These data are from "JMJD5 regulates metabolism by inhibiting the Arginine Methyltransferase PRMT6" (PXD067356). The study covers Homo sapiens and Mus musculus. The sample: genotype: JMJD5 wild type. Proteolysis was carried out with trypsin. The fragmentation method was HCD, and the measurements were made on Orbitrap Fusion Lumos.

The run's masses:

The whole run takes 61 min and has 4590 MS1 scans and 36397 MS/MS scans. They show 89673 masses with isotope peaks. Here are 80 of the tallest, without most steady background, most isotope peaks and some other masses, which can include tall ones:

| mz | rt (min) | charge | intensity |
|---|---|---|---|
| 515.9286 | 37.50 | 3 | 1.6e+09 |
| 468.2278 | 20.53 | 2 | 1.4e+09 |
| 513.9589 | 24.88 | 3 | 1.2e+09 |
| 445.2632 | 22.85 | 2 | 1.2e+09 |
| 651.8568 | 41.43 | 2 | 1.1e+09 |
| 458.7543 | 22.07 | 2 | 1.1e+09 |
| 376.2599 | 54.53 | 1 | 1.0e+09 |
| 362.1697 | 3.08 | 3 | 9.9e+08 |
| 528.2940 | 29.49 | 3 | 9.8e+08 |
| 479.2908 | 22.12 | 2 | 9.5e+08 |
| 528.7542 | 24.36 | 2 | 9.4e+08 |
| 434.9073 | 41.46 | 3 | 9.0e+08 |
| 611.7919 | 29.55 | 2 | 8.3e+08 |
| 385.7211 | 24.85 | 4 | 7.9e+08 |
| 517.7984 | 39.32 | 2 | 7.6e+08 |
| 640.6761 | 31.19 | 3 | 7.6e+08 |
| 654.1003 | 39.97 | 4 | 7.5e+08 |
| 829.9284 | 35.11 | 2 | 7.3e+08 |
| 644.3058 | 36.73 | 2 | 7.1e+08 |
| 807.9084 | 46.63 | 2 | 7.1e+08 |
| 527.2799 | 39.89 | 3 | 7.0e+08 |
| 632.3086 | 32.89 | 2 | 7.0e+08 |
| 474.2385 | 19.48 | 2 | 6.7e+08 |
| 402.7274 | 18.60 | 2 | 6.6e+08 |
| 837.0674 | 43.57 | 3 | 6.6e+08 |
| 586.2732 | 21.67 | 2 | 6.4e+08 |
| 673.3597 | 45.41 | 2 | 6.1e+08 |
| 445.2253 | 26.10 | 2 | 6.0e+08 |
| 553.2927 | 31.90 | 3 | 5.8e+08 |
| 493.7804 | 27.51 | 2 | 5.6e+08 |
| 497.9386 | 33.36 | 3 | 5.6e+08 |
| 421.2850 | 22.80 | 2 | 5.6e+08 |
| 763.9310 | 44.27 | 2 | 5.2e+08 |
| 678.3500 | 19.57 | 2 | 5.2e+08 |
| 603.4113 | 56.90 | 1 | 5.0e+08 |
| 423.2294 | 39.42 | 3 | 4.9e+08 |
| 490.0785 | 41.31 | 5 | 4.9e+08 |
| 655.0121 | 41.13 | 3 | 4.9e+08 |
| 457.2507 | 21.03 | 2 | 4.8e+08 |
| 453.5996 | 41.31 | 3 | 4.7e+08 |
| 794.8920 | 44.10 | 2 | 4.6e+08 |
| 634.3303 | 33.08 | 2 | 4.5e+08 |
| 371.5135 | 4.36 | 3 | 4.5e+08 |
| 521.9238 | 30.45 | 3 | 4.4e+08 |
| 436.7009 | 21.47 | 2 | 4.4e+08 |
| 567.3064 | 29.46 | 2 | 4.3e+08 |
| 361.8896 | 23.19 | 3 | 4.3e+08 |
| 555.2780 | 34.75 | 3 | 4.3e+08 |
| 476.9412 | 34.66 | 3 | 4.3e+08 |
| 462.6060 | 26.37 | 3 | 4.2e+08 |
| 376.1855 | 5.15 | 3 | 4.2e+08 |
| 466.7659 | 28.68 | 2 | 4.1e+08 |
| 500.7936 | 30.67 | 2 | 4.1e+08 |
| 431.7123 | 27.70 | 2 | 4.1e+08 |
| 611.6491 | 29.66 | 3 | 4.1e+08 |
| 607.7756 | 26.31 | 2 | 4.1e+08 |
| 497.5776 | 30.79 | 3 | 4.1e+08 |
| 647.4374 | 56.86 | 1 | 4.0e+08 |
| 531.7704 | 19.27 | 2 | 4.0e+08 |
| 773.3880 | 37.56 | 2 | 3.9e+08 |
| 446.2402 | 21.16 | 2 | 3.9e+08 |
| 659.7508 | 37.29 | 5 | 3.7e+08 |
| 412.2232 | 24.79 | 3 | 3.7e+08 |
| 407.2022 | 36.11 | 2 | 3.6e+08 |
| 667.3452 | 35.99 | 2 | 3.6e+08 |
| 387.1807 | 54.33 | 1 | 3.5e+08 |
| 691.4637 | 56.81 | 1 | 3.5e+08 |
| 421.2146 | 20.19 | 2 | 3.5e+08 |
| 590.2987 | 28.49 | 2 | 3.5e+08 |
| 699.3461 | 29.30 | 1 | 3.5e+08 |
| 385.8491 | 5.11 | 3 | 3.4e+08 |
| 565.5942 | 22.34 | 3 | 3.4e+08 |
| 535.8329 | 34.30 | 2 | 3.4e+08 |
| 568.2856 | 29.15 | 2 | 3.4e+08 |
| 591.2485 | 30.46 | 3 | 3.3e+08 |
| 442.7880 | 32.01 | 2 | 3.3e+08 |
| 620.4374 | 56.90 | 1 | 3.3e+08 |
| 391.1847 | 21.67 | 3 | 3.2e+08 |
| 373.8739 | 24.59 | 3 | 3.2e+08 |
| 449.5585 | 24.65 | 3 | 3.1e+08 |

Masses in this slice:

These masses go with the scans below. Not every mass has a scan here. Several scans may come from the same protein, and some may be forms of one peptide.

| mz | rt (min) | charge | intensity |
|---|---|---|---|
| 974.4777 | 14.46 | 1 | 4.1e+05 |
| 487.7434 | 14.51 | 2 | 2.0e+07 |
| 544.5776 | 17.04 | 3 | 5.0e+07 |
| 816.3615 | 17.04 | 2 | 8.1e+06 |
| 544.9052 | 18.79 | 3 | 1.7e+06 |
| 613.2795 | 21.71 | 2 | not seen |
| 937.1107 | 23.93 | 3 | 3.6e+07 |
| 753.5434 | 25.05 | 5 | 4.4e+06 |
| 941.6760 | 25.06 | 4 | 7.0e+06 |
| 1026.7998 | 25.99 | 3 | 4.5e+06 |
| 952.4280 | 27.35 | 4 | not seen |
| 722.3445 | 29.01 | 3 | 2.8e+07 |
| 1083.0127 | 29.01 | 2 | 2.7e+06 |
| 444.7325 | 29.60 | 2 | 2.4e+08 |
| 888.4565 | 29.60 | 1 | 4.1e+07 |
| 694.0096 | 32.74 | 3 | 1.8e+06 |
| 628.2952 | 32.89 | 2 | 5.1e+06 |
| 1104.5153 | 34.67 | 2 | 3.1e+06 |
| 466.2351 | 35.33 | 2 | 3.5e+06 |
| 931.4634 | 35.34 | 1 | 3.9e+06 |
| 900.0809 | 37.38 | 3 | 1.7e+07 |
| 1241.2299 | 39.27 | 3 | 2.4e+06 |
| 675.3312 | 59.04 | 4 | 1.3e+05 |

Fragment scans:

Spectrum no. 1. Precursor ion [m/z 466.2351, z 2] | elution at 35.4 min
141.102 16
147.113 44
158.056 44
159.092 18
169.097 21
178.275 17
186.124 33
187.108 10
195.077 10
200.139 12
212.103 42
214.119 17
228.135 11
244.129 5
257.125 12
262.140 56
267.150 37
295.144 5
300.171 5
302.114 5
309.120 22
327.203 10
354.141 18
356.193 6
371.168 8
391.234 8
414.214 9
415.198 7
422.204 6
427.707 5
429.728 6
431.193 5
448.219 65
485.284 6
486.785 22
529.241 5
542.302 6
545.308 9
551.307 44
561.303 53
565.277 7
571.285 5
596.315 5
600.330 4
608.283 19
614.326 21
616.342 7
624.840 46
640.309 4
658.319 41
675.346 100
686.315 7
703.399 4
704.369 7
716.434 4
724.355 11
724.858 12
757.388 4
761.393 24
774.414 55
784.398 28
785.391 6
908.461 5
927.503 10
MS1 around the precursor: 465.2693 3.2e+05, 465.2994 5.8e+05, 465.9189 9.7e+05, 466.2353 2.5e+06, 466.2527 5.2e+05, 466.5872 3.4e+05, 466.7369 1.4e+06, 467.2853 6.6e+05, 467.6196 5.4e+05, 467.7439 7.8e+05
ID: (+43.01)-NVNLWDK
Conf.: 90%
From: Trinucleotide repeat-containing gene 6B protein (TNRC6B, Q9UPQ9)
Peak annotations:
141.102 16 unknown
147.113 44 y1
158.056 44 b1
159.092 18 Imm-W
169.097 21 unknown
178.275 17 unknown
186.124 33 internal VN-CO
187.108 10 unknown
195.077 10 unknown
200.139 12 internal NL-CO
212.103 42 unknown
214.119 17 internal VN
228.135 11 internal NL
244.129 5 y2-H2O
257.125 12 b2
262.140 56 y2
267.150 37 unknown
295.144 5 unknown
300.171 5 internal LW
302.114 5 internal WD
309.120 22 unknown
327.203 10 internal VNL
354.141 18 b3-NH3
356.193 6 unknown
371.168 8 b3
391.234 8 unknown
414.214 9 internal NLW
415.198 7 internal LWD
422.204 6 unknown
427.707 5 unknown
429.728 6 unknown
431.193 5 y3-NH3
448.219 65 y3
485.284 6 unknown
486.785 22 unknown
529.241 5 internal NLWD
542.302 6 unknown
545.308 9 unknown
551.307 44 unknown
561.303 53 y4
565.277 7 unknown
571.285 5 unknown
596.315 5 unknown
600.330 4 unknown
608.283 19 unknown
614.326 21 unknown
616.342 7 unknown
624.840 46 unknown
640.309 4 unknown
658.319 41 y5-NH3
675.346 100 y5
686.315 7 unknown
703.399 4 unknown
704.369 7 unknown
716.434 4 unknown
724.355 11 unknown
724.858 12 unknown
757.388 4 y6-NH3
761.393 24 unknown
774.414 55 y6
784.398 28 unknown
785.391 6 unknown
908.461 5 unknown
927.503 10 unknown

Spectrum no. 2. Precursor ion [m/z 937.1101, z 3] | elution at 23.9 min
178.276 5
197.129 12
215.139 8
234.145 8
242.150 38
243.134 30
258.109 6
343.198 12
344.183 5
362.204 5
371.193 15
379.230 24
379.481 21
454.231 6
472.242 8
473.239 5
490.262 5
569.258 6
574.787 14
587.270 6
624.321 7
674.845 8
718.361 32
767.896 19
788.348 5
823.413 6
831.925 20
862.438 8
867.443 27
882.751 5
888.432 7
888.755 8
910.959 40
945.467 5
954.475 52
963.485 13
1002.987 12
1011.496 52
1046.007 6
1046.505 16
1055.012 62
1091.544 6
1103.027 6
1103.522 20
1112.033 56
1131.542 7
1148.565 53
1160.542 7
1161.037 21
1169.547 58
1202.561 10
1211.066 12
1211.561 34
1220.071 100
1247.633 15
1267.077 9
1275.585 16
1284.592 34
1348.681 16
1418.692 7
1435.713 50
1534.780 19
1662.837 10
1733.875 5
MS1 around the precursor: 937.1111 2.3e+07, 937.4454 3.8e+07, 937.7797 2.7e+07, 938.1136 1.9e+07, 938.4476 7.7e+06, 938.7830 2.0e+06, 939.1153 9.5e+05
ID: GALETDNSNSSAQVSTVGQTSREQQSK
Conf.: 99%
From: Trinucleotide repeat-containing gene 6B protein (TNRC6B, Q9UPQ9)
Peak annotations:
178.276 5 unknown
197.129 12 unknown
215.139 8 internal LE-CO
234.145 8 y2
242.150 38 b3
243.134 30 internal LE
258.109 6 internal EQ
343.198 12 a4
344.183 5 internal LET
362.204 5 y3
371.193 15 b4
379.230 24 unknown
379.481 21 unknown
454.231 6 b5-H2O
472.242 8 b5
473.239 5 y4-NH3
490.262 5 y4
569.258 6 b6-H2O
574.787 14 y10^2+
587.270 6 b6
624.321 7 y11^2+
674.845 8 y12^2+
718.361 32 y13^2+
767.896 19 y14^2+
788.348 5 b8
823.413 6 y15-NH3^2+
831.925 20 y15^2+
862.438 8 y7
867.443 27 y16^2+
882.751 5 unknown
888.432 7 unknown
888.755 8 unknown
910.959 40 y17^2+
945.467 5 y8-H2O
954.475 52 y18^2+
963.485 13 y8
1002.987 12 y19-NH3^2+
1011.496 52 y19^2+
1046.007 6 y20-H2O^2+
1046.505 16 y20-NH3^2+
1055.012 62 y20^2+
1091.544 6 y9
1103.027 6 y21-H2O^2+
1103.522 20 y21-NH3^2+
1112.033 56 y21^2+
1131.542 7 y10-NH3
1148.565 53 y10
1160.542 7 b23^2+
1161.037 21 y22-NH3^2+
1169.547 58 y22^2+
1202.561 10 unknown
1211.066 12 y23-H2O^2+
1211.561 34 y23-NH3^2+
1220.071 100 y23^2+
1247.633 15 y11
1267.077 9 unknown
1275.585 16 y24-H2O^2+
1284.592 34 y24^2+
1348.681 16 y12
1418.692 7 y13-NH3
1435.713 50 y13
1534.780 19 y14
1662.837 10 y15
1733.875 5 y16

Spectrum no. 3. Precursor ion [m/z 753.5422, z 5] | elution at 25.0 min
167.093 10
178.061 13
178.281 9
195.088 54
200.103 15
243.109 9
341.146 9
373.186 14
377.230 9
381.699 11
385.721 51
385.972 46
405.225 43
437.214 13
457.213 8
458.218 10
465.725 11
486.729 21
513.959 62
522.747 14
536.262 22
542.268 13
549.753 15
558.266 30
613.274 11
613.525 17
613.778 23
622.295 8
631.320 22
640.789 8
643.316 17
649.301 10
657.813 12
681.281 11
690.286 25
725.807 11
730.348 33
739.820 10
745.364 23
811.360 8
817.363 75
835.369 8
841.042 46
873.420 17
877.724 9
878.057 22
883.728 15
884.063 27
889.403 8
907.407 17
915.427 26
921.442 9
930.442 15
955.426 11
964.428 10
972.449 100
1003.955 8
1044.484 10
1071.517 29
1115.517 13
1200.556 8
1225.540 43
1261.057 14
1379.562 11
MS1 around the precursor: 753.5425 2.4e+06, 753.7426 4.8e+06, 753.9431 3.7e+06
ID: GHPLPENQGNAQAPC(+57.02)WGRSSSSTGSEVGGQSTGSNHK
Conf.: 99%
From: Trinucleotide repeat-containing gene 6B protein (TNRC6B, Q9UPQ9)
Peak annotations:
167.093 10 a2
178.061 13 unknown
178.281 9 unknown
195.088 54 b2
200.103 15 internal AQ
243.109 9 internal NQ
341.146 9 internal PEN
373.186 14 b7^2+
377.230 9 a4
381.699 11 unknown
385.721 51 unknown
385.972 46 unknown
405.225 43 b4
437.214 13 b8^2+
457.213 8 b9-NH3^2+
458.218 10 y9^2+
465.725 11 b9^2+
486.729 21 y10^2+
513.959 62 unknown
522.747 14 b10^2+
536.262 22 y11^2+
542.268 13 y5
549.753 15 b11-NH3^2+
558.266 30 b11^2+
613.274 11 unknown
613.525 17 unknown
613.778 23 b12-NH3^2+
622.295 8 b12^2+
631.320 22 b6
640.789 8 unknown
643.316 17 y6
649.301 10 b13-NH3^2+
657.813 12 b13^2+
681.281 11 unknown
690.286 25 unknown
725.807 11 unknown
730.348 33 y7
739.820 10 unknown
745.364 23 b7
811.360 8 unknown
817.363 75 y24^3+
835.369 8 unknown
841.042 46 y25^3+
873.420 17 b8
877.724 9 unknown
878.057 22 unknown
883.728 15 y26^3+
884.063 27 y26^3+ 13C
889.403 8 unknown
907.407 17 y27^3+
915.427 26 y9
921.442 9 unknown
930.442 15 b9
955.426 11 y10-NH3
964.428 10 y29^3+
972.449 100 y10
1003.955 8 y21^2+
1044.484 10 b10
1071.517 29 y11
1115.517 13 b11
1200.556 8 y12
1225.540 43 y24^2+
1261.057 14 y25^2+
1379.562 11 unknown

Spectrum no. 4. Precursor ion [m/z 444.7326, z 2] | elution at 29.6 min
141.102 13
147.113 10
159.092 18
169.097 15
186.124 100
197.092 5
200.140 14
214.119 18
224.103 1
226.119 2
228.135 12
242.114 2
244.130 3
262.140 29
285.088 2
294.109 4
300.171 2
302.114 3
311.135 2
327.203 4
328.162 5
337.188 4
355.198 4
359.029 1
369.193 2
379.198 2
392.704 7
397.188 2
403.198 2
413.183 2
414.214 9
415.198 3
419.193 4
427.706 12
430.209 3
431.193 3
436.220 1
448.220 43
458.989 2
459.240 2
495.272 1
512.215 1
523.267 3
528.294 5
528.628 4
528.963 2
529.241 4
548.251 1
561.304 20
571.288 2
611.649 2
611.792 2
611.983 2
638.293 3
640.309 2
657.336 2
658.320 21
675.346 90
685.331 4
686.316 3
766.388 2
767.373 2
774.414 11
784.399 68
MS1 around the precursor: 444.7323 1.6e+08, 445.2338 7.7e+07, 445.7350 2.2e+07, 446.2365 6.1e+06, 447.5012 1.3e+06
Relative to scan 1, this peptide measures about 43.00 Da lighter. Shared peaks include that scan's y1, y2, y3, y4, y5 and y6. Shifted by that mass: scan 1's b2 to 214.119, b3 to 328.162.
ID: NVNLWDK
Conf.: 99%
From: Trinucleotide repeat-containing gene 6B protein (TNRC6B, Q9UPQ9)
Peak annotations:
141.102 13 unknown
147.113 10 y1
159.092 18 Imm-W
169.097 15 unknown
186.124 100 a2
197.092 5 b2-NH3
200.140 14 internal NL-CO
214.119 18 b2
224.103 1 unknown
226.119 2 unknown
228.135 12 internal NL
242.114 2 unknown
244.130 3 y2-H2O
262.140 29 y2
285.088 2 unknown
294.109 4 unknown
300.171 2 a3
302.114 3 internal WD
311.135 2 b3-NH3
327.203 4 internal VNL
328.162 5 b3
337.188 4 unknown
355.198 4 unknown
359.029 1 unknown
369.193 2 unknown
379.198 2 y6-NH3^2+
392.704 7 unknown
397.188 2 unknown
403.198 2 unknown
413.183 2 unknown
414.214 9 internal NLW
415.198 3 internal LWD
419.193 4 unknown
427.706 12 unknown
430.209 3 y3-H2O
431.193 3 y3-NH3
436.220 1 parent-NH3^2+
448.220 43 y3
458.989 2 unknown
459.240 2 unknown
495.272 1 unknown
512.215 1 unknown
523.267 3 unknown
528.294 5 unknown
528.628 4 unknown
528.963 2 unknown
529.241 4 internal NLWD
548.251 1 unknown
561.304 20 y4
571.288 2 unknown
611.649 2 unknown
611.792 2 unknown
611.983 2 unknown
638.293 3 unknown
640.309 2 unknown
657.336 2 y5-H2O
658.320 21 y5-NH3
675.346 90 y5
685.331 4 unknown
686.316 3 unknown
766.388 2 unknown
767.373 2 unknown
774.414 11 y6
784.399 68 unknown

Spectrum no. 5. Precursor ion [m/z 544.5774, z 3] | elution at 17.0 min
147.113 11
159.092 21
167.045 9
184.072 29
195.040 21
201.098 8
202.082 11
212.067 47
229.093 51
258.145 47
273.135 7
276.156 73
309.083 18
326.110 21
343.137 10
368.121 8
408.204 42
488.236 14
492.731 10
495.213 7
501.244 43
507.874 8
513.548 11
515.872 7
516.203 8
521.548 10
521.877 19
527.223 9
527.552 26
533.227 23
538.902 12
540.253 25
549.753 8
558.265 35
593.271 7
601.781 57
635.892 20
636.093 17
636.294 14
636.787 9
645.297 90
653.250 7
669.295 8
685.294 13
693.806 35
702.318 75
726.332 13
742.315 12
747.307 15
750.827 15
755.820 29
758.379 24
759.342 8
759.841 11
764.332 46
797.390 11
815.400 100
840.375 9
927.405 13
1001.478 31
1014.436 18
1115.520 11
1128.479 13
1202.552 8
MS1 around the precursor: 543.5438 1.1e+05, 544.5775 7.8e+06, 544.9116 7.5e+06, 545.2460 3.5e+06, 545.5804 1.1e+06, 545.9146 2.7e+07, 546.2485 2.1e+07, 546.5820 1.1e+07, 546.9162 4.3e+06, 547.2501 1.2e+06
ID: NNNSSNWGGGRPDEK
Conf.: 99%
From: Trinucleotide repeat-containing gene 6B protein (TNRC6B, Q9UPQ9)
Peak annotations:
147.113 11 y1
159.092 21 Imm-W
167.045 9 unknown
184.072 29 internal NS-H2O
195.040 21 unknown
201.098 8 a2
202.082 11 internal NS
212.067 47 b2-NH3
229.093 51 b2
258.145 47 y2-H2O
273.135 7 unknown
276.156 73 y2
309.083 18 unknown
326.110 21 b3-NH3
343.137 10 b3
368.121 8 unknown
408.204 42 y8^2+
488.236 14 y4
492.731 10 y9-NH3^2+
495.213 7 unknown
501.244 43 y9^2+
507.874 8 unknown
513.548 11 unknown
515.872 7 unknown
516.203 8 unknown
521.548 10 unknown
521.877 19 unknown
527.223 9 unknown
527.552 26 unknown
533.227 23 unknown
538.902 12 parent-NH3^3+
540.253 25 unknown
549.753 8 y10-NH3^2+
558.265 35 y10^2+
593.271 7 y11-NH3^2+
601.781 57 y11^2+
635.892 20 unknown
636.093 17 unknown
636.294 14 y12-H2O^2+
636.787 9 y12-NH3^2+
645.297 90 y12^2+
653.250 7 unknown
669.295 8 unknown
685.294 13 unknown
693.806 35 y13-NH3^2+
702.318 75 y13^2+
726.332 13 unknown
742.315 12 unknown
747.307 15 unknown
750.827 15 y14-NH3^2+
755.820 29 unknown
758.379 24 y7
759.342 8 y14^2+
759.841 11 y14^2+ 13C
764.332 46 unknown
797.390 11 y8-H2O
815.400 100 y8
840.375 9 unknown
927.405 13 unknown
1001.478 31 y9
1014.436 18 unknown
1115.520 11 y10
1128.479 13 unknown
1202.552 8 y11

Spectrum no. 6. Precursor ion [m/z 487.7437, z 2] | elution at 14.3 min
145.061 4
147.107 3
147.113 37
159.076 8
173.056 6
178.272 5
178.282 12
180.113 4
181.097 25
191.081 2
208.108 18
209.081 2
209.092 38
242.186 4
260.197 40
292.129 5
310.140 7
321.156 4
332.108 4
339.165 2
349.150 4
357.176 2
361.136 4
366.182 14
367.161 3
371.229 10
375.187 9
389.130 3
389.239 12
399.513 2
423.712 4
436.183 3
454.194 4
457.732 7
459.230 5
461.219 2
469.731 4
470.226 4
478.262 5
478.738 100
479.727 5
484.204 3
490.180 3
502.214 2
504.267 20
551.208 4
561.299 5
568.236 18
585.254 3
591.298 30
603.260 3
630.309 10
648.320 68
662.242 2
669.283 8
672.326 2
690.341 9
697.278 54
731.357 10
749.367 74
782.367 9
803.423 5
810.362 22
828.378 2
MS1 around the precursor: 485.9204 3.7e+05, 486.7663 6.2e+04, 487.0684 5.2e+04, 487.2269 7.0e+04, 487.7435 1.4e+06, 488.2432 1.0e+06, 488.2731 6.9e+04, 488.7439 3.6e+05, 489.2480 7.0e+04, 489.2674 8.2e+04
ID: QPTGSDELK
Conf.: 99%
From: Trinucleotide repeat-containing gene 6B protein (TNRC6B, Q9UPQ9)
Peak annotations:
145.061 4 internal GS
147.107 3 unknown
147.113 37 y1
159.076 8 internal TG
173.056 6 unknown
178.272 5 unknown
178.282 12 unknown
180.113 4 unknown
181.097 25 unknown
191.081 2 unknown
208.108 18 b2-H2O
209.081 2 unknown
209.092 38 b2-NH3
242.186 4 y2-H2O
260.197 40 y2
292.129 5 unknown
310.140 7 b3-NH3
321.156 4 unknown
332.108 4 internal SDE
339.165 2 unknown
349.150 4 unknown
357.176 2 unknown
361.136 4 internal TGSD
366.182 14 unknown
367.161 3 b4-NH3
371.229 10 y3-H2O
375.187 9 y7^2+
389.130 3 internal GSDE
389.239 12 y3
399.513 2 unknown
423.712 4 y8^2+
436.183 3 unknown
454.194 4 b5-NH3
457.732 7 unknown
459.230 5 unknown
461.219 2 unknown
469.731 4 unknown
470.226 4 unknown
478.262 5 unknown
478.738 100 parent-H2O^2+
479.727 5 unknown
484.204 3 unknown
490.180 3 unknown
502.214 2 unknown
504.267 20 y4
551.208 4 unknown
561.299 5 unknown
568.236 18 b6-H2O
585.254 3 unknown
591.298 30 y5
603.260 3 unknown
630.309 10 y6-H2O
648.320 68 y6
662.242 2 unknown
669.283 8 unknown
672.326 2 unknown
690.341 9 unknown
697.278 54 b7-H2O
731.357 10 y7-H2O
749.367 74 y7
782.367 9 unknown
803.423 5 unknown
810.362 22 b8-H2O
828.378 2 b8

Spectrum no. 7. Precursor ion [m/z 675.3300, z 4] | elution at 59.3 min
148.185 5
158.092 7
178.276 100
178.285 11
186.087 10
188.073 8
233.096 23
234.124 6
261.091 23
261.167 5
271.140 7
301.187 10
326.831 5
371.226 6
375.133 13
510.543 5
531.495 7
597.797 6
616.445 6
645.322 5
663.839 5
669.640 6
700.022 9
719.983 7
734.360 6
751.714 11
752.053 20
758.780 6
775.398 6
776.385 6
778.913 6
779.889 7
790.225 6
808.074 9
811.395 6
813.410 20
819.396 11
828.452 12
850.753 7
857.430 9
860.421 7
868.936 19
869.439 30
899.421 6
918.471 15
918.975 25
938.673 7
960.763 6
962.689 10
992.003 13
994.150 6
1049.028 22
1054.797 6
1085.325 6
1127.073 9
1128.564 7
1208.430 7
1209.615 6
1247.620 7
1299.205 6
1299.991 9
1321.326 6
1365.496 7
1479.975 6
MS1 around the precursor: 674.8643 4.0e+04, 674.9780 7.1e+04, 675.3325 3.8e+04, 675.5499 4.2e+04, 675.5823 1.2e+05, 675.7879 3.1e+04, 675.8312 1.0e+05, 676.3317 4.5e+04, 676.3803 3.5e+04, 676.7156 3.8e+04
ID: MENAGVNFVVSGREQAQIHNTDGPK
Conf.: 90%
From: Trinucleotide repeat-containing gene 6B protein (TNRC6B, Q9UPQ9)
Peak annotations:
148.185 5 unknown
158.092 7 unknown
178.276 100 unknown
178.285 11 unknown
186.087 10 unknown
188.073 8 unknown
233.096 23 a2
234.124 6 unknown
261.091 23 b2
261.167 5 unknown
271.140 7 internal GVN
301.187 10 y3
326.831 5 unknown
371.226 6 unknown
375.133 13 b3
510.543 5 unknown
531.495 7 unknown
597.797 6 unknown
616.445 6 unknown
645.322 5 unknown
663.839 5 unknown
669.640 6 unknown
700.022 9 unknown
719.983 7 unknown
734.360 6 unknown
751.714 11 y21^3+
752.053 20 y21^3+ 13C
758.780 6 unknown
775.398 6 y22^3+
776.385 6 unknown
778.913 6 unknown
779.889 7 unknown
790.225 6 unknown
808.074 9 unknown
811.395 6 unknown
813.410 20 y23^3+
819.396 11 y15^2+
828.452 12 unknown
850.753 7 unknown
857.430 9 unknown
860.421 7 y16-NH3^2+
868.936 19 y16^2+
869.439 30 y16^2+ 13C
899.421 6 unknown
918.471 15 y17^2+
918.975 25 y17^2+ 13C
938.673 7 unknown
960.763 6 unknown
962.689 10 unknown
992.003 13 y18^2+
994.150 6 unknown
1049.028 22 y19^2+
1054.797 6 unknown
1085.325 6 unknown
1127.073 9 y21^2+
1128.564 7 unknown
1208.430 7 unknown
1209.615 6 unknown
1247.620 7 unknown
1299.205 6 unknown
1299.991 9 unknown
1321.326 6 unknown
1365.496 7 unknown
1479.975 6 unknown

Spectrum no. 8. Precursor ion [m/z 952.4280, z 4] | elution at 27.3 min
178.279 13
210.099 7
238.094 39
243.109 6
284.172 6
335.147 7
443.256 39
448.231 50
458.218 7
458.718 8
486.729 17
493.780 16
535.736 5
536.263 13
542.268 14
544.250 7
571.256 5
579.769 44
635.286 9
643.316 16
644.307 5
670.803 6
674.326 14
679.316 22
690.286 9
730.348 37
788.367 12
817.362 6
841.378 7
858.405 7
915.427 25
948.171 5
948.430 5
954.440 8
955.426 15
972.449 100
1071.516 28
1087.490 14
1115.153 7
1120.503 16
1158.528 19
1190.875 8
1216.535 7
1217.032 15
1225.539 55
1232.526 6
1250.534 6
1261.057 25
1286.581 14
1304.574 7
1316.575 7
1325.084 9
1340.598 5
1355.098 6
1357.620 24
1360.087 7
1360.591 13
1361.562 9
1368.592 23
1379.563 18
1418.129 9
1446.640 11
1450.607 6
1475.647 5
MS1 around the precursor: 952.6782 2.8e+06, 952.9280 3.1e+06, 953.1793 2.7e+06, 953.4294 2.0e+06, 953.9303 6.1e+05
Compared with scan 3, this peptide measures about 43.01 Da heavier. Shared peaks include that scan's y9^2+, y10, y10^2+, y11, y11^2+, y24^2+, y24^3+ and y25^2+. Shifted by that mass, divided by the ion's charge: scan 3's b2 to 238.094, b4 to 448.231, b6 to 674.326, b7 to 788.367, b8^2+ to 458.718.
ID: (+43.01)-GHPLPENQGNAQAPC(+57.02)WGRSSSSTGSEVGGQSTGSNHK
Conf.: 90%
From: Trinucleotide repeat-containing gene 6B protein (TNRC6B, Q9UPQ9)
Peak annotations:
178.279 13 unknown
210.099 7 a2
238.094 39 b2
243.109 6 internal NQ
284.172 6 y2
335.147 7 b3
443.256 39 unknown
448.231 50 b4
458.218 7 y9^2+
458.718 8 b8^2+
486.729 17 y10^2+
493.780 16 unknown
535.736 5 b10-NH3^2+
536.263 13 y11^2+
542.268 14 y5
544.250 7 b10^2+
571.256 5 b11-NH3^2+
579.769 44 b11^2+
635.286 9 b12-NH3^2+
643.316 16 y6
644.307 5 unknown
670.803 6 b13-NH3^2+
674.326 14 b6
679.316 22 b13^2+
690.286 9 unknown
730.348 37 y7
788.367 12 b7
817.362 6 y24^3+
841.378 7 y8-NH3
858.405 7 y8
915.427 25 y9
948.171 5 parent-NH3^4+
948.430 5 parent-NH3^4+ 13C
954.440 8 y10-H2O
955.426 15 unknown
972.449 100 y10
1071.516 28 y11
1087.490 14 b10
1115.153 7 unknown
1120.503 16 y33^3+
1158.528 19 b11
1190.875 8 unknown
1216.535 7 y24-H2O^2+
1217.032 15 y24-NH3^2+
1225.539 55 y24^2+
1232.526 6 unknown
1250.534 6 unknown
1261.057 25 y25^2+
1286.581 14 b12
1304.574 7 unknown
1316.575 7 y26-NH3^2+
1325.084 9 y26^2+
1340.598 5 b13-NH3
1355.098 6 unknown
1357.620 24 b13
1360.087 7 b26-NH3^2+
1360.591 13 b26-NH3^2+ 13C
1361.562 9 unknown
1368.592 23 b26^2+
1379.563 18 unknown
1418.129 9 b27^2+
1446.640 11 b28^2+
1450.607 6 unknown
1475.647 5 unknown

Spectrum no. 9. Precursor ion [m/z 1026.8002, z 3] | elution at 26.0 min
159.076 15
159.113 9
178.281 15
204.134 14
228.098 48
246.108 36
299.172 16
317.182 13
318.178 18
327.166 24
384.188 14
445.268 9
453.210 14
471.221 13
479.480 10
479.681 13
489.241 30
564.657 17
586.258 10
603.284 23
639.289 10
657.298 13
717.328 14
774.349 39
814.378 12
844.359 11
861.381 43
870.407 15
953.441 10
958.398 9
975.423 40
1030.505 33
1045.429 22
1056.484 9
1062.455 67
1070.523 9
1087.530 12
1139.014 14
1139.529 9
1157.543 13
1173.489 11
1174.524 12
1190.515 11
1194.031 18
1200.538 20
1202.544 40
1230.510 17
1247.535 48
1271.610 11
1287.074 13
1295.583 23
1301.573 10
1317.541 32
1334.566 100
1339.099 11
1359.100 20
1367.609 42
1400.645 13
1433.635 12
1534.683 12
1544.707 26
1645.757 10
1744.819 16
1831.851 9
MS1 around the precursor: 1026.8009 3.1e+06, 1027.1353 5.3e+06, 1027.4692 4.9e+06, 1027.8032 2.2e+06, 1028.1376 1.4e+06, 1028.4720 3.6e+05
ID: TGSVGSWGAARGPSGTDTVSGQSNSGNNGNNGK
Conf.: 99%
From: Trinucleotide repeat-containing gene 6B protein (TNRC6B, Q9UPQ9)
Peak annotations:
159.076 15 b2
159.113 9 unknown
178.281 15 unknown
204.134 14 y2
228.098 48 b3-H2O
246.108 36 b3
299.172 16 unknown
317.182 13 unknown
318.178 18 y3
327.166 24 b4-H2O
384.188 14 b5-H2O
445.268 9 unknown
453.210 14 unknown
471.221 13 b6-H2O
479.480 10 unknown
479.681 13 unknown
489.241 30 y5
564.657 17 unknown
586.258 10 y6-NH3
603.284 23 y6
639.289 10 unknown
657.298 13 b7-H2O
717.328 14 y7
774.349 39 y8
814.378 12 b18-H2O^2+
844.359 11 y9-NH3
861.381 43 y9
870.407 15 unknown
953.441 10 unknown
958.398 9 y10-NH3
975.423 40 y10
1030.505 33 b11
1045.429 22 y11-NH3
1056.484 9 unknown
1062.455 67 y11
1070.523 9 unknown
1087.530 12 b12
1139.014 14 unknown
1139.529 9 unknown
1157.543 13 unknown
1173.489 11 y12-NH3
1174.524 12 unknown
1190.515 11 y12
1194.031 18 y26-NH3^2+
1200.538 20 unknown
1202.544 40 y26^2+
1230.510 17 y13-NH3
1247.535 48 y13
1271.610 11 b14
1287.074 13 b28-NH3^2+
1295.583 23 b28^2+
1301.573 10 unknown
1317.541 32 y14-NH3
1334.566 100 y14
1339.099 11 y28^2+
1359.100 20 y29-NH3^2+
1367.609 42 y29^2+
1400.645 13 unknown
1433.635 12 y15
1534.683 12 y16
1544.707 26 b17
1645.757 10 b18
1744.819 16 b19
1831.851 9 b20

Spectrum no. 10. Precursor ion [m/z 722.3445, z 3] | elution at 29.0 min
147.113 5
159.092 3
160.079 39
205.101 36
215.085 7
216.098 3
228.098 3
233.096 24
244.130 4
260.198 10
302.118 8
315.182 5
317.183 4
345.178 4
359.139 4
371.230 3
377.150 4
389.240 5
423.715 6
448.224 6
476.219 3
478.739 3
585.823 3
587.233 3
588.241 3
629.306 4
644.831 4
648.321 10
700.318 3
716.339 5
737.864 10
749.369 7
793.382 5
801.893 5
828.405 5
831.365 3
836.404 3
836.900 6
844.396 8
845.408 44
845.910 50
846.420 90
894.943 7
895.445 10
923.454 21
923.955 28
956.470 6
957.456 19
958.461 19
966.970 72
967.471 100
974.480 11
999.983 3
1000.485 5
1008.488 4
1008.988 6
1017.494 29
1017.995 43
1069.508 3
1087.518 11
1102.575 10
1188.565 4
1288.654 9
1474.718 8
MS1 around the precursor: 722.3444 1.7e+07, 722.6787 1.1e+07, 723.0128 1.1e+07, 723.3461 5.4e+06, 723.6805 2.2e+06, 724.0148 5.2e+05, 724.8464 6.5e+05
Against scan 6, the neutral mass is about 1190.54 Da heavier. Shared peaks include scan 6's y1, y2, y3, y6, y7 and y8^2+.
ID: MTSGVSQGEWKQPTGSDELK
Conf.: 99%
From: Trinucleotide repeat-containing gene 6B protein (TNRC6B, Q9UPQ9)
Peak annotations:
147.113 5 y1
159.092 3 Imm-W
160.079 39 unknown
205.101 36 a2
215.085 7 b2-H2O
216.098 3 internal SQ
228.098 3 unknown
233.096 24 b2
244.130 4 internal SGV
260.198 10 y2
302.118 8 b3-H2O
315.182 5 internal WK
317.183 4 unknown
345.178 4 internal TSGV
359.139 4 b4-H2O
371.230 3 y3-H2O
377.150 4 b4
389.240 5 y3
423.715 6 y8^2+
448.224 6 a5
476.219 3 b5
478.739 3 y9-H2O^2+
585.823 3 unknown
587.233 3 internal PTGSDE
588.241 3 unknown
629.306 4 unknown
644.831 4 y11^2+
648.321 10 y6
700.318 3 b13-NH3^2+
716.339 5 parent-H2O^3+
737.864 10 y13^2+
749.369 7 y7
793.382 5 y14-NH3^2+
801.893 5 y14^2+
828.405 5 y8-H2O
831.365 3 unknown
836.404 3 y15-H2O^2+
836.900 6 y15-NH3^2+
844.396 8 unknown
845.408 44 y15^2+
845.910 50 y15^2+ 13C
846.420 90 y8
894.943 7 y16^2+
895.445 10 y16^2+ 13C
923.454 21 y17^2+
923.955 28 y17^2+ 13C
956.470 6 y9-H2O
957.456 19 y9-NH3
958.461 19 y18-NH3^2+
966.970 72 y18^2+
967.471 100 y18^2+ 13C
974.480 11 y9
999.983 3 unknown
1000.485 5 unknown
1008.488 4 y19-H2O^2+
1008.988 6 y19-NH3^2+
1017.494 29 y19^2+
1017.995 43 y19^2+ 13C
1069.508 3 unknown
1087.518 11 unknown
1102.575 10 y10
1188.565 4 unknown
1288.654 9 y11
1474.718 8 y13

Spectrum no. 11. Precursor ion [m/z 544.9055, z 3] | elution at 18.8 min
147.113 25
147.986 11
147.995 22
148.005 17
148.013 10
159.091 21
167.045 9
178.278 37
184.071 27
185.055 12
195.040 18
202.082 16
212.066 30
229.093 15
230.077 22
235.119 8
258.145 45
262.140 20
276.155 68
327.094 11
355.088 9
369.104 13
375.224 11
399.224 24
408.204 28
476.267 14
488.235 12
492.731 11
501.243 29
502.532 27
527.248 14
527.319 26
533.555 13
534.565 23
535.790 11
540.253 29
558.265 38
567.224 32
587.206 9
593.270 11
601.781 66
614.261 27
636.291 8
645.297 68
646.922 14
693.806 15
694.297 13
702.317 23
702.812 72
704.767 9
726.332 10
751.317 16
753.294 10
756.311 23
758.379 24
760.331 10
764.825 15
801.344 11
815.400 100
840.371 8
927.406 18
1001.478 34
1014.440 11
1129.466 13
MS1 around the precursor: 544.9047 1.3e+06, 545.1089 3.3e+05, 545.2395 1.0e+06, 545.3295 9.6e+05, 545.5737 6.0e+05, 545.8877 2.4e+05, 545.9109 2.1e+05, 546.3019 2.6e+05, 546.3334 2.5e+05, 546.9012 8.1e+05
Against scan 5, this peptide measures about 0.98 Da heavier. The peaks in common include scan 5's y7, y8, y8^2+, y9, y9^2+, y10^2+, y11^2+ and y12^2+. Moved by the same mass, divided by the ion's charge: that scan's y13^2+ to 702.812.
ID: NNN(+0.98)SSNWGGGRPDEK
Conf.: 85%
Competing matches: N(+0.98)NNSSNWGGGRPDEK (5%); NN(+0.98)NSSNWGGGRPDEK (5%)
From: Trinucleotide repeat-containing gene 6B protein (TNRC6B, Q9UPQ9)
Peak annotations for the first candidate:
147.113 25 y1
147.986 11 unknown
147.995 22 unknown
148.005 17 unknown
148.013 10 unknown
159.091 21 Imm-W
167.045 9 unknown
178.278 37 unknown
184.071 27 internal SN-H2O
185.055 12 unknown
195.040 18 unknown
202.082 16 internal SN
212.066 30 b2-NH3
229.093 15 b2
230.077 22 internal NN(+0.98)
235.119 8 unknown
258.145 45 y2-H2O
262.140 20 unknown
276.155 68 y2
327.094 11 b3-NH3
355.088 9 unknown
369.104 13 unknown
375.224 11 unknown
399.224 24 unknown
408.204 28 y8^2+
476.267 14 unknown
488.235 12 y4
492.731 11 y9-NH3^2+
501.243 29 y9^2+
502.532 27 unknown
527.248 14 unknown
527.319 26 unknown
533.555 13 unknown
534.565 23 unknown
535.790 11 unknown
540.253 29 unknown
558.265 38 y10^2+
567.224 32 unknown
587.206 9 unknown
593.270 11 y11-NH3^2+
601.781 66 y11^2+
614.261 27 unknown
636.291 8 y12-H2O^2+
645.297 68 y12^2+
646.922 14 unknown
693.806 15 y13-H2O^2+
694.297 13 y13-NH3^2+
702.317 23 unknown
702.812 72 y13^2+
704.767 9 unknown
726.332 10 unknown
751.317 16 y14-NH3^2+
753.294 10 unknown
756.311 23 unknown
758.379 24 y7
760.331 10 unknown
764.825 15 unknown
801.344 11 unknown
815.400 100 y8
840.371 8 unknown
927.406 18 unknown
1001.478 34 y9
1014.440 11 unknown
1129.466 13 unknown

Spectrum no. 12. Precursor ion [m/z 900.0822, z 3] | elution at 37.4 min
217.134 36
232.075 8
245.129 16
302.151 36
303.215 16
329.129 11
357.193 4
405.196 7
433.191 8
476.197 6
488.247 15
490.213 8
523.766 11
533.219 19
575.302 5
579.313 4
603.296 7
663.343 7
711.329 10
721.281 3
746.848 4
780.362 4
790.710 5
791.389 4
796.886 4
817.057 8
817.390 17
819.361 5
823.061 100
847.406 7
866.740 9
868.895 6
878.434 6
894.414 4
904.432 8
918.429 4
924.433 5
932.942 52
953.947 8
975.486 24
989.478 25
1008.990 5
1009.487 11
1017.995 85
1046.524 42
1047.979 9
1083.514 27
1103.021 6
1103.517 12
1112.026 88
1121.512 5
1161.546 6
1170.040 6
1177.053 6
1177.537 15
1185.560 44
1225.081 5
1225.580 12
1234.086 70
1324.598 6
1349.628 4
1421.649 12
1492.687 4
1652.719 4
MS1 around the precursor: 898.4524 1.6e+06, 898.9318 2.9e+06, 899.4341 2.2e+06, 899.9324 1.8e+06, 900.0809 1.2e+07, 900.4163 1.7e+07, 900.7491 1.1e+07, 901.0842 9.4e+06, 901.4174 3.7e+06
ID: (+43.01)-GMPFGMGLGNTSRSTDAPSQSTGDRK
Conf.: 85%
From: Trinucleotide repeat-containing gene 6B protein (TNRC6B, Q9UPQ9)
Peak annotations:
217.134 36 internal PF-CO
232.075 8 b2
245.129 16 internal PF
302.151 36 internal PFG
303.215 16 y2
329.129 11 b3
357.193 4 unknown
405.196 7 unknown
433.191 8 internal MPFG
476.197 6 b4
488.247 15 y9^2+
490.213 8 internal PFGMG
523.766 11 y10^2+
533.219 19 b5
575.302 5 unknown
579.313 4 unknown
603.296 7 internal PFGMGL
663.343 7 y6
711.329 10 unknown
721.281 3 b7
746.848 4 unknown
780.362 4 unknown
790.710 5 y23^3+
791.389 4 unknown
796.886 4 y15^2+
817.057 8 unknown
817.390 17 unknown
819.361 5 unknown
823.061 100 y24^3+
847.406 7 y16^2+
866.740 9 y25^3+
868.895 6 unknown
878.434 6 y8
894.414 4 parent-NH3^3+
904.432 8 y17^2+
918.429 4 unknown
924.433 5 y18-NH3^2+
932.942 52 y18^2+
953.947 8 unknown
975.486 24 y9
989.478 25 y19^2+
1008.990 5 y20-H2O^2+
1009.487 11 y20-NH3^2+
1017.995 85 y20^2+
1046.524 42 y10
1047.979 9 unknown
1083.514 27 y21^2+
1103.021 6 y22-H2O^2+
1103.517 12 y22-NH3^2+
1112.026 88 y22^2+
1121.512 5 unknown
1161.546 6 y11
1170.040 6 unknown
1177.053 6 y23-NH3^2+
1177.537 15 unknown
1185.560 44 y23^2+
1225.081 5 y24-H2O^2+
1225.580 12 y24-NH3^2+
1234.086 70 y24^2+
1324.598 6 unknown
1349.628 4 parent^2+
1421.649 12 unknown
1492.687 4 unknown
1652.719 4 b16

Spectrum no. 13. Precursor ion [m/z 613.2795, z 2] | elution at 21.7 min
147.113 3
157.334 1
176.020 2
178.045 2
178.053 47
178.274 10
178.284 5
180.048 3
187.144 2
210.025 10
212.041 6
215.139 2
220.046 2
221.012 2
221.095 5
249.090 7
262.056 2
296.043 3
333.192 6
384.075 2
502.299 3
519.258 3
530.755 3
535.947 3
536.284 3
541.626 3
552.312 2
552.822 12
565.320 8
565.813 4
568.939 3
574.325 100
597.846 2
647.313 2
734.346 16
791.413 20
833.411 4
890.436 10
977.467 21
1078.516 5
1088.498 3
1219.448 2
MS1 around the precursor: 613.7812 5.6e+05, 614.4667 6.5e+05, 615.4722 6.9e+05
ID: M(+15.99)TSGVSQGEWK
Conf.: 99%
From: Trinucleotide repeat-containing gene 6B protein (TNRC6B, Q9UPQ9)
Peak annotations:
147.113 3 y1
157.334 1 unknown
176.020 2 unknown
178.045 2 unknown
178.053 47 unknown
178.274 10 unknown
178.284 5 unknown
180.048 3 unknown
187.144 2 unknown
210.025 10 unknown
212.041 6 unknown
215.139 2 unknown
220.046 2 unknown
221.012 2 unknown
221.095 5 a2
249.090 7 b2
262.056 2 unknown
296.043 3 unknown
333.192 6 y2
384.075 2 unknown
502.299 3 unknown
519.258 3 y4
530.755 3 y10-H2O^2+
535.947 3 unknown
536.284 3 unknown
541.626 3 unknown
552.312 2 unknown
552.822 12 unknown
565.320 8 unknown
565.813 4 unknown
568.939 3 unknown
574.325 100 unknown
597.846 2 unknown
647.313 2 y5
734.346 16 y6
791.413 20 unknown
833.411 4 y7
890.436 10 y8
977.467 21 y9
1078.516 5 y10
1088.498 3 unknown
1219.448 2 unknown

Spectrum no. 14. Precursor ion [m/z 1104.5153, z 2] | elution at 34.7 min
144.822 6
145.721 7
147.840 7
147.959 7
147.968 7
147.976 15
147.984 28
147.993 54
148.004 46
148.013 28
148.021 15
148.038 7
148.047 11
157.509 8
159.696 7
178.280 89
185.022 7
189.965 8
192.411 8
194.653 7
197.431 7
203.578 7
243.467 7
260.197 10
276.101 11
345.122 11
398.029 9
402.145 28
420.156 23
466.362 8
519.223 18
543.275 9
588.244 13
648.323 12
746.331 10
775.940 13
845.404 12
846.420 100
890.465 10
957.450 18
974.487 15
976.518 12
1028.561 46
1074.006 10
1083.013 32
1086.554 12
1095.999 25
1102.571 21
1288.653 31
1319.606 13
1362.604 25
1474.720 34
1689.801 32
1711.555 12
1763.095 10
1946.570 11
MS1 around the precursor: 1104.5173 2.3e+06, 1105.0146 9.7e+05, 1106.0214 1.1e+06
Relative to scan 10, this peptide measures about 43.00 Da heavier. The peaks in common include scan 10's y2, y6, y8, y9, y10, y11, y13 and y15^2+. Shifted by that mass: that scan's b2 to 276.101, b4 to 420.156, b5 to 519.223.
ID: (+43.01)-MTSGVSQGEWKQPTGSDELK
Conf.: 85%
From: Trinucleotide repeat-containing gene 6B protein (TNRC6B, Q9UPQ9)
Peak annotations:
144.822 6 unknown
145.721 7 unknown
147.840 7 unknown
147.959 7 unknown
147.968 7 unknown
147.976 15 unknown
147.984 28 unknown
147.993 54 unknown
148.004 46 unknown
148.013 28 unknown
148.021 15 unknown
148.038 7 unknown
148.047 11 unknown
157.509 8 unknown
159.696 7 unknown
178.280 89 unknown
185.022 7 unknown
189.965 8 unknown
192.411 8 unknown
194.653 7 unknown
197.431 7 unknown
203.578 7 unknown
243.467 7 unknown
260.197 10 y2
276.101 11 b2
345.122 11 b3-H2O
398.029 9 unknown
402.145 28 b4-H2O
420.156 23 b4
466.362 8 unknown
519.223 18 b5
543.275 9 y10-NH3^2+
588.244 13 b6-H2O
648.323 12 y6
746.331 10 unknown
775.940 13 unknown
845.404 12 y15^2+
846.420 100 y8
890.465 10 unknown
957.450 18 y9-NH3
974.487 15 y9
976.518 12 unknown
1028.561 46 unknown
1074.006 10 unknown
1083.013 32 unknown
1086.554 12 unknown
1095.999 25 parent-NH3^2+
1102.571 21 y10
1288.653 31 y11
1319.606 13 unknown
1362.604 25 b12
1474.720 34 y13
1689.801 32 y15
1711.555 12 unknown
1763.095 10 unknown
1946.570 11 unknown

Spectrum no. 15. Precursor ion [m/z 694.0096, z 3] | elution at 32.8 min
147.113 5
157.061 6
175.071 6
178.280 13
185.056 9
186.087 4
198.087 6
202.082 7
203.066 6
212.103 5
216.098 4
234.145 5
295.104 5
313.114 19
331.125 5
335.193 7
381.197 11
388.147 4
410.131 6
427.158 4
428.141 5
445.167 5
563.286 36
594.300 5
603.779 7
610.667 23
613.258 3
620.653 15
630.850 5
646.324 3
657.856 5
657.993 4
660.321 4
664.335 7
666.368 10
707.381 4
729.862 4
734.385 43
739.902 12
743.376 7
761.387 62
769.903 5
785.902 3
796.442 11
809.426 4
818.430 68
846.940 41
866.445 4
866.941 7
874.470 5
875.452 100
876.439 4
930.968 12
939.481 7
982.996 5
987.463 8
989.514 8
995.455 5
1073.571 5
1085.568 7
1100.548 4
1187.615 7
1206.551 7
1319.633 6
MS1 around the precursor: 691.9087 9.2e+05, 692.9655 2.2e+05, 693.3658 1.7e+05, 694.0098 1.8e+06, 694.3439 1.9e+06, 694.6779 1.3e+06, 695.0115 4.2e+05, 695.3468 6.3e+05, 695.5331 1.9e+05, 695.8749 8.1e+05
ID: N(+0.98)SQGGPAPREPNLPTPMTSK
Conf.: 98%
From: Trinucleotide repeat-containing gene 6B protein (TNRC6B, Q9UPQ9)
Peak annotations:
147.113 5 y1
157.061 6 unknown
175.071 6 a2
178.280 13 unknown
185.056 9 b2-H2O
186.087 4 internal QG
198.087 6 internal SQ-H2O
202.082 7 unknown
203.066 6 b2
212.103 5 internal PN
216.098 4 internal SQ
234.145 5 y2
295.104 5 unknown
313.114 19 b3-H2O
331.125 5 b3
335.193 7 y3
381.197 11 y7^2+
388.147 4 b4
410.131 6 unknown
427.158 4 b5-H2O
428.141 5 b5-NH3
445.167 5 b5
563.286 36 y5
594.300 5 internal PREPN
603.779 7 b12^2+
610.667 23 unknown
613.258 3 b7
620.653 15 unknown
630.850 5 unknown
646.324 3 y6-H2O
657.856 5 unknown
657.993 4 unknown
660.321 4 b13^2+
664.335 7 y6
666.368 10 unknown
707.381 4 internal PREPNL
729.862 4 unknown
734.385 43 y13^2+
739.902 12 unknown
743.376 7 y7-H2O
761.387 62 y7
769.903 5 y14^2+
785.902 3 unknown
796.442 11 unknown
809.426 4 y15-H2O^2+
818.430 68 y15^2+
846.940 41 y16^2+
866.445 4 y17-H2O^2+
866.941 7 y17-NH3^2+
874.470 5 y8
875.452 100 y17^2+
876.439 4 unknown
930.968 12 y18-NH3^2+
939.481 7 y18^2+
982.996 5 y19^2+
987.463 8 unknown
989.514 8 unknown
995.455 5 b10
1073.571 5 unknown
1085.568 7 y10
1100.548 4 unknown
1187.615 7 unknown
1206.551 7 b12
1319.633 6 b13

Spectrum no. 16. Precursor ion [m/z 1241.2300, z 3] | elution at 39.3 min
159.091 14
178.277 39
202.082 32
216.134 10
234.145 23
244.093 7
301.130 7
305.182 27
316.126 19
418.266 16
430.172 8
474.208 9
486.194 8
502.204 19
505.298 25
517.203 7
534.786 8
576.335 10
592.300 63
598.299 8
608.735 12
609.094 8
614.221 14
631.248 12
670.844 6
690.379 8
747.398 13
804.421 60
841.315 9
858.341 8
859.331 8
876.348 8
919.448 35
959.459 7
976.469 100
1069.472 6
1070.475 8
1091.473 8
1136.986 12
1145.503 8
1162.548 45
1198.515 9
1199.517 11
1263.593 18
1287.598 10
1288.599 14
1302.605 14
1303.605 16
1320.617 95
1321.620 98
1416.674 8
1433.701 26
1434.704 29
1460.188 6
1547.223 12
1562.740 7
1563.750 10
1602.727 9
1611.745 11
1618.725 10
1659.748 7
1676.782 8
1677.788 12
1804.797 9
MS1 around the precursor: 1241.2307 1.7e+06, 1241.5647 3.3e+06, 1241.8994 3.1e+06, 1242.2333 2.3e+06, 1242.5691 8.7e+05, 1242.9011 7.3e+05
ID: NSNWESSASKPVSGWGEGGQNEIGTWGN(+0.98)GGNASLASK
Conf.: 99%
From: Trinucleotide repeat-containing gene 6B protein (TNRC6B, Q9UPQ9)
Peak annotations:
159.091 14 Imm-W
178.277 39 unknown
202.082 32 b2
216.134 10 y2-H2O
234.145 23 y2
244.093 7 internal NE
301.130 7 internal NW
305.182 27 y3
316.126 19 b3
418.266 16 y4
430.172 8 internal NWE
474.208 9 a4
486.194 8 unknown
502.204 19 b4
505.298 25 y5
517.203 7 internal SNWE
534.786 8 unknown
576.335 10 y6
592.300 63 unknown
598.299 8 unknown
608.735 12 unknown
609.094 8 unknown
614.221 14 b5-NH3
631.248 12 b5
670.844 6 unknown
690.379 8 y7
747.398 13 y8
804.421 60 y9
841.315 9 unknown
858.341 8 b8-H2O
859.331 8 unknown
876.348 8 b8
919.448 35 y10
959.459 7 unknown
976.469 100 y11
1069.472 6 unknown
1070.475 8 unknown
1091.473 8 b10
1136.986 12 unknown
1145.503 8 unknown
1162.548 45 y12
1198.515 9 unknown
1199.517 11 unknown
1263.593 18 y13
1287.598 10 b12
1288.599 14 b12 13C
1302.605 14 y14-H2O
1303.605 16 y14-H2O 13C
1320.617 95 y14
1321.620 98 y14 13C
1416.674 8 y15-NH3
1433.701 26 y15
1434.704 29 y15 13C
1460.188 6 unknown
1547.223 12 unknown
1562.740 7 y16
1563.750 10 y16 13C
1602.727 9 unknown
1611.745 11 unknown
1618.725 10 unknown
1659.748 7 y17-NH3
1676.782 8 y17
1677.788 12 y17 13C
1804.797 9 unknown

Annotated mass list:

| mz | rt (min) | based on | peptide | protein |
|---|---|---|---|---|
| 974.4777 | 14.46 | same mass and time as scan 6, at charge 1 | QPTGSDELK | TNRC6B |
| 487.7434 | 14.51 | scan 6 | QPTGSDELK | TNRC6B |
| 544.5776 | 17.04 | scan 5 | NNNSSNWGGGRPDEK | TNRC6B |
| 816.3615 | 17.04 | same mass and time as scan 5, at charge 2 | NNNSSNWGGGRPDEK | TNRC6B |
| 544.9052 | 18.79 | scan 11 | NNN(+0.98)SSNWGGGRPDEK (site uncertain) | TNRC6B |
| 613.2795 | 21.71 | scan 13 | M(+15.99)TSGVSQGEWK | TNRC6B |
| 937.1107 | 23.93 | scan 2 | GALETDNSNSSAQVSTVGQTSREQQSK | TNRC6B |
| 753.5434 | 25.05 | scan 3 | GHPLPENQGNAQAPC(+57.02)WGRSSSSTGSEVGGQSTGSNHK | TNRC6B |
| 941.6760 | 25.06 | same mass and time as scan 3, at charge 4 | GHPLPENQGNAQAPC(+57.02)WGRSSSSTGSEVGGQSTGSNHK | TNRC6B |
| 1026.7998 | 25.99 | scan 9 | TGSVGSWGAARGPSGTDTVSGQSNSGNNGNNGK | TNRC6B |
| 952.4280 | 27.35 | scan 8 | (+43.01)-GHPLPENQGNAQAPC(+57.02)WGRSSSSTGSEVGGQSTGSNHK | TNRC6B |
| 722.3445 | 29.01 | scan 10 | MTSGVSQGEWKQPTGSDELK | TNRC6B |
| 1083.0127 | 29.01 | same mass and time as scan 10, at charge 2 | MTSGVSQGEWKQPTGSDELK | TNRC6B |
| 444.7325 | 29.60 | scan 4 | NVNLWDK | TNRC6B |
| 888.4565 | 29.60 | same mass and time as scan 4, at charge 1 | NVNLWDK | TNRC6B |
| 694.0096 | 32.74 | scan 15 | N(+0.98)SQGGPAPREPNLPTPMTSK | TNRC6B |
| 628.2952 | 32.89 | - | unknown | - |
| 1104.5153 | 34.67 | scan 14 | (+43.01)-MTSGVSQGEWKQPTGSDELK | TNRC6B |
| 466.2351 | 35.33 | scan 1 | (+43.01)-NVNLWDK | TNRC6B |
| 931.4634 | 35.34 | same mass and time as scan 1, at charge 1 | (+43.01)-NVNLWDK | TNRC6B |
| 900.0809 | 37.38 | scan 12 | (+43.01)-GMPFGMGLGNTSRSTDAPSQSTGDRK | TNRC6B |
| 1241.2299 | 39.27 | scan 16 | NSNWESSASKPVSGWGEGGQNEIGTWGN(+0.98)GGNASLASK | TNRC6B |
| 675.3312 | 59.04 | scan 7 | MENAGVNFVVSGREQAQIHNTDGPK | TNRC6B |

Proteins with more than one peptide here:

- Scans 1, 2, 3, 4, 5, 6, 7, 8, 9, 10, 11, 12, 13, 14, 15 and 16: 12 peptides of Trinucleotide repeat-containing gene 6B protein (TNRC6B, Q9UPQ9). These scans cover residues 323-374, 393-451, 502-521, 543-579, 703-717, 758-794 and 906-932 of its 1833 residues.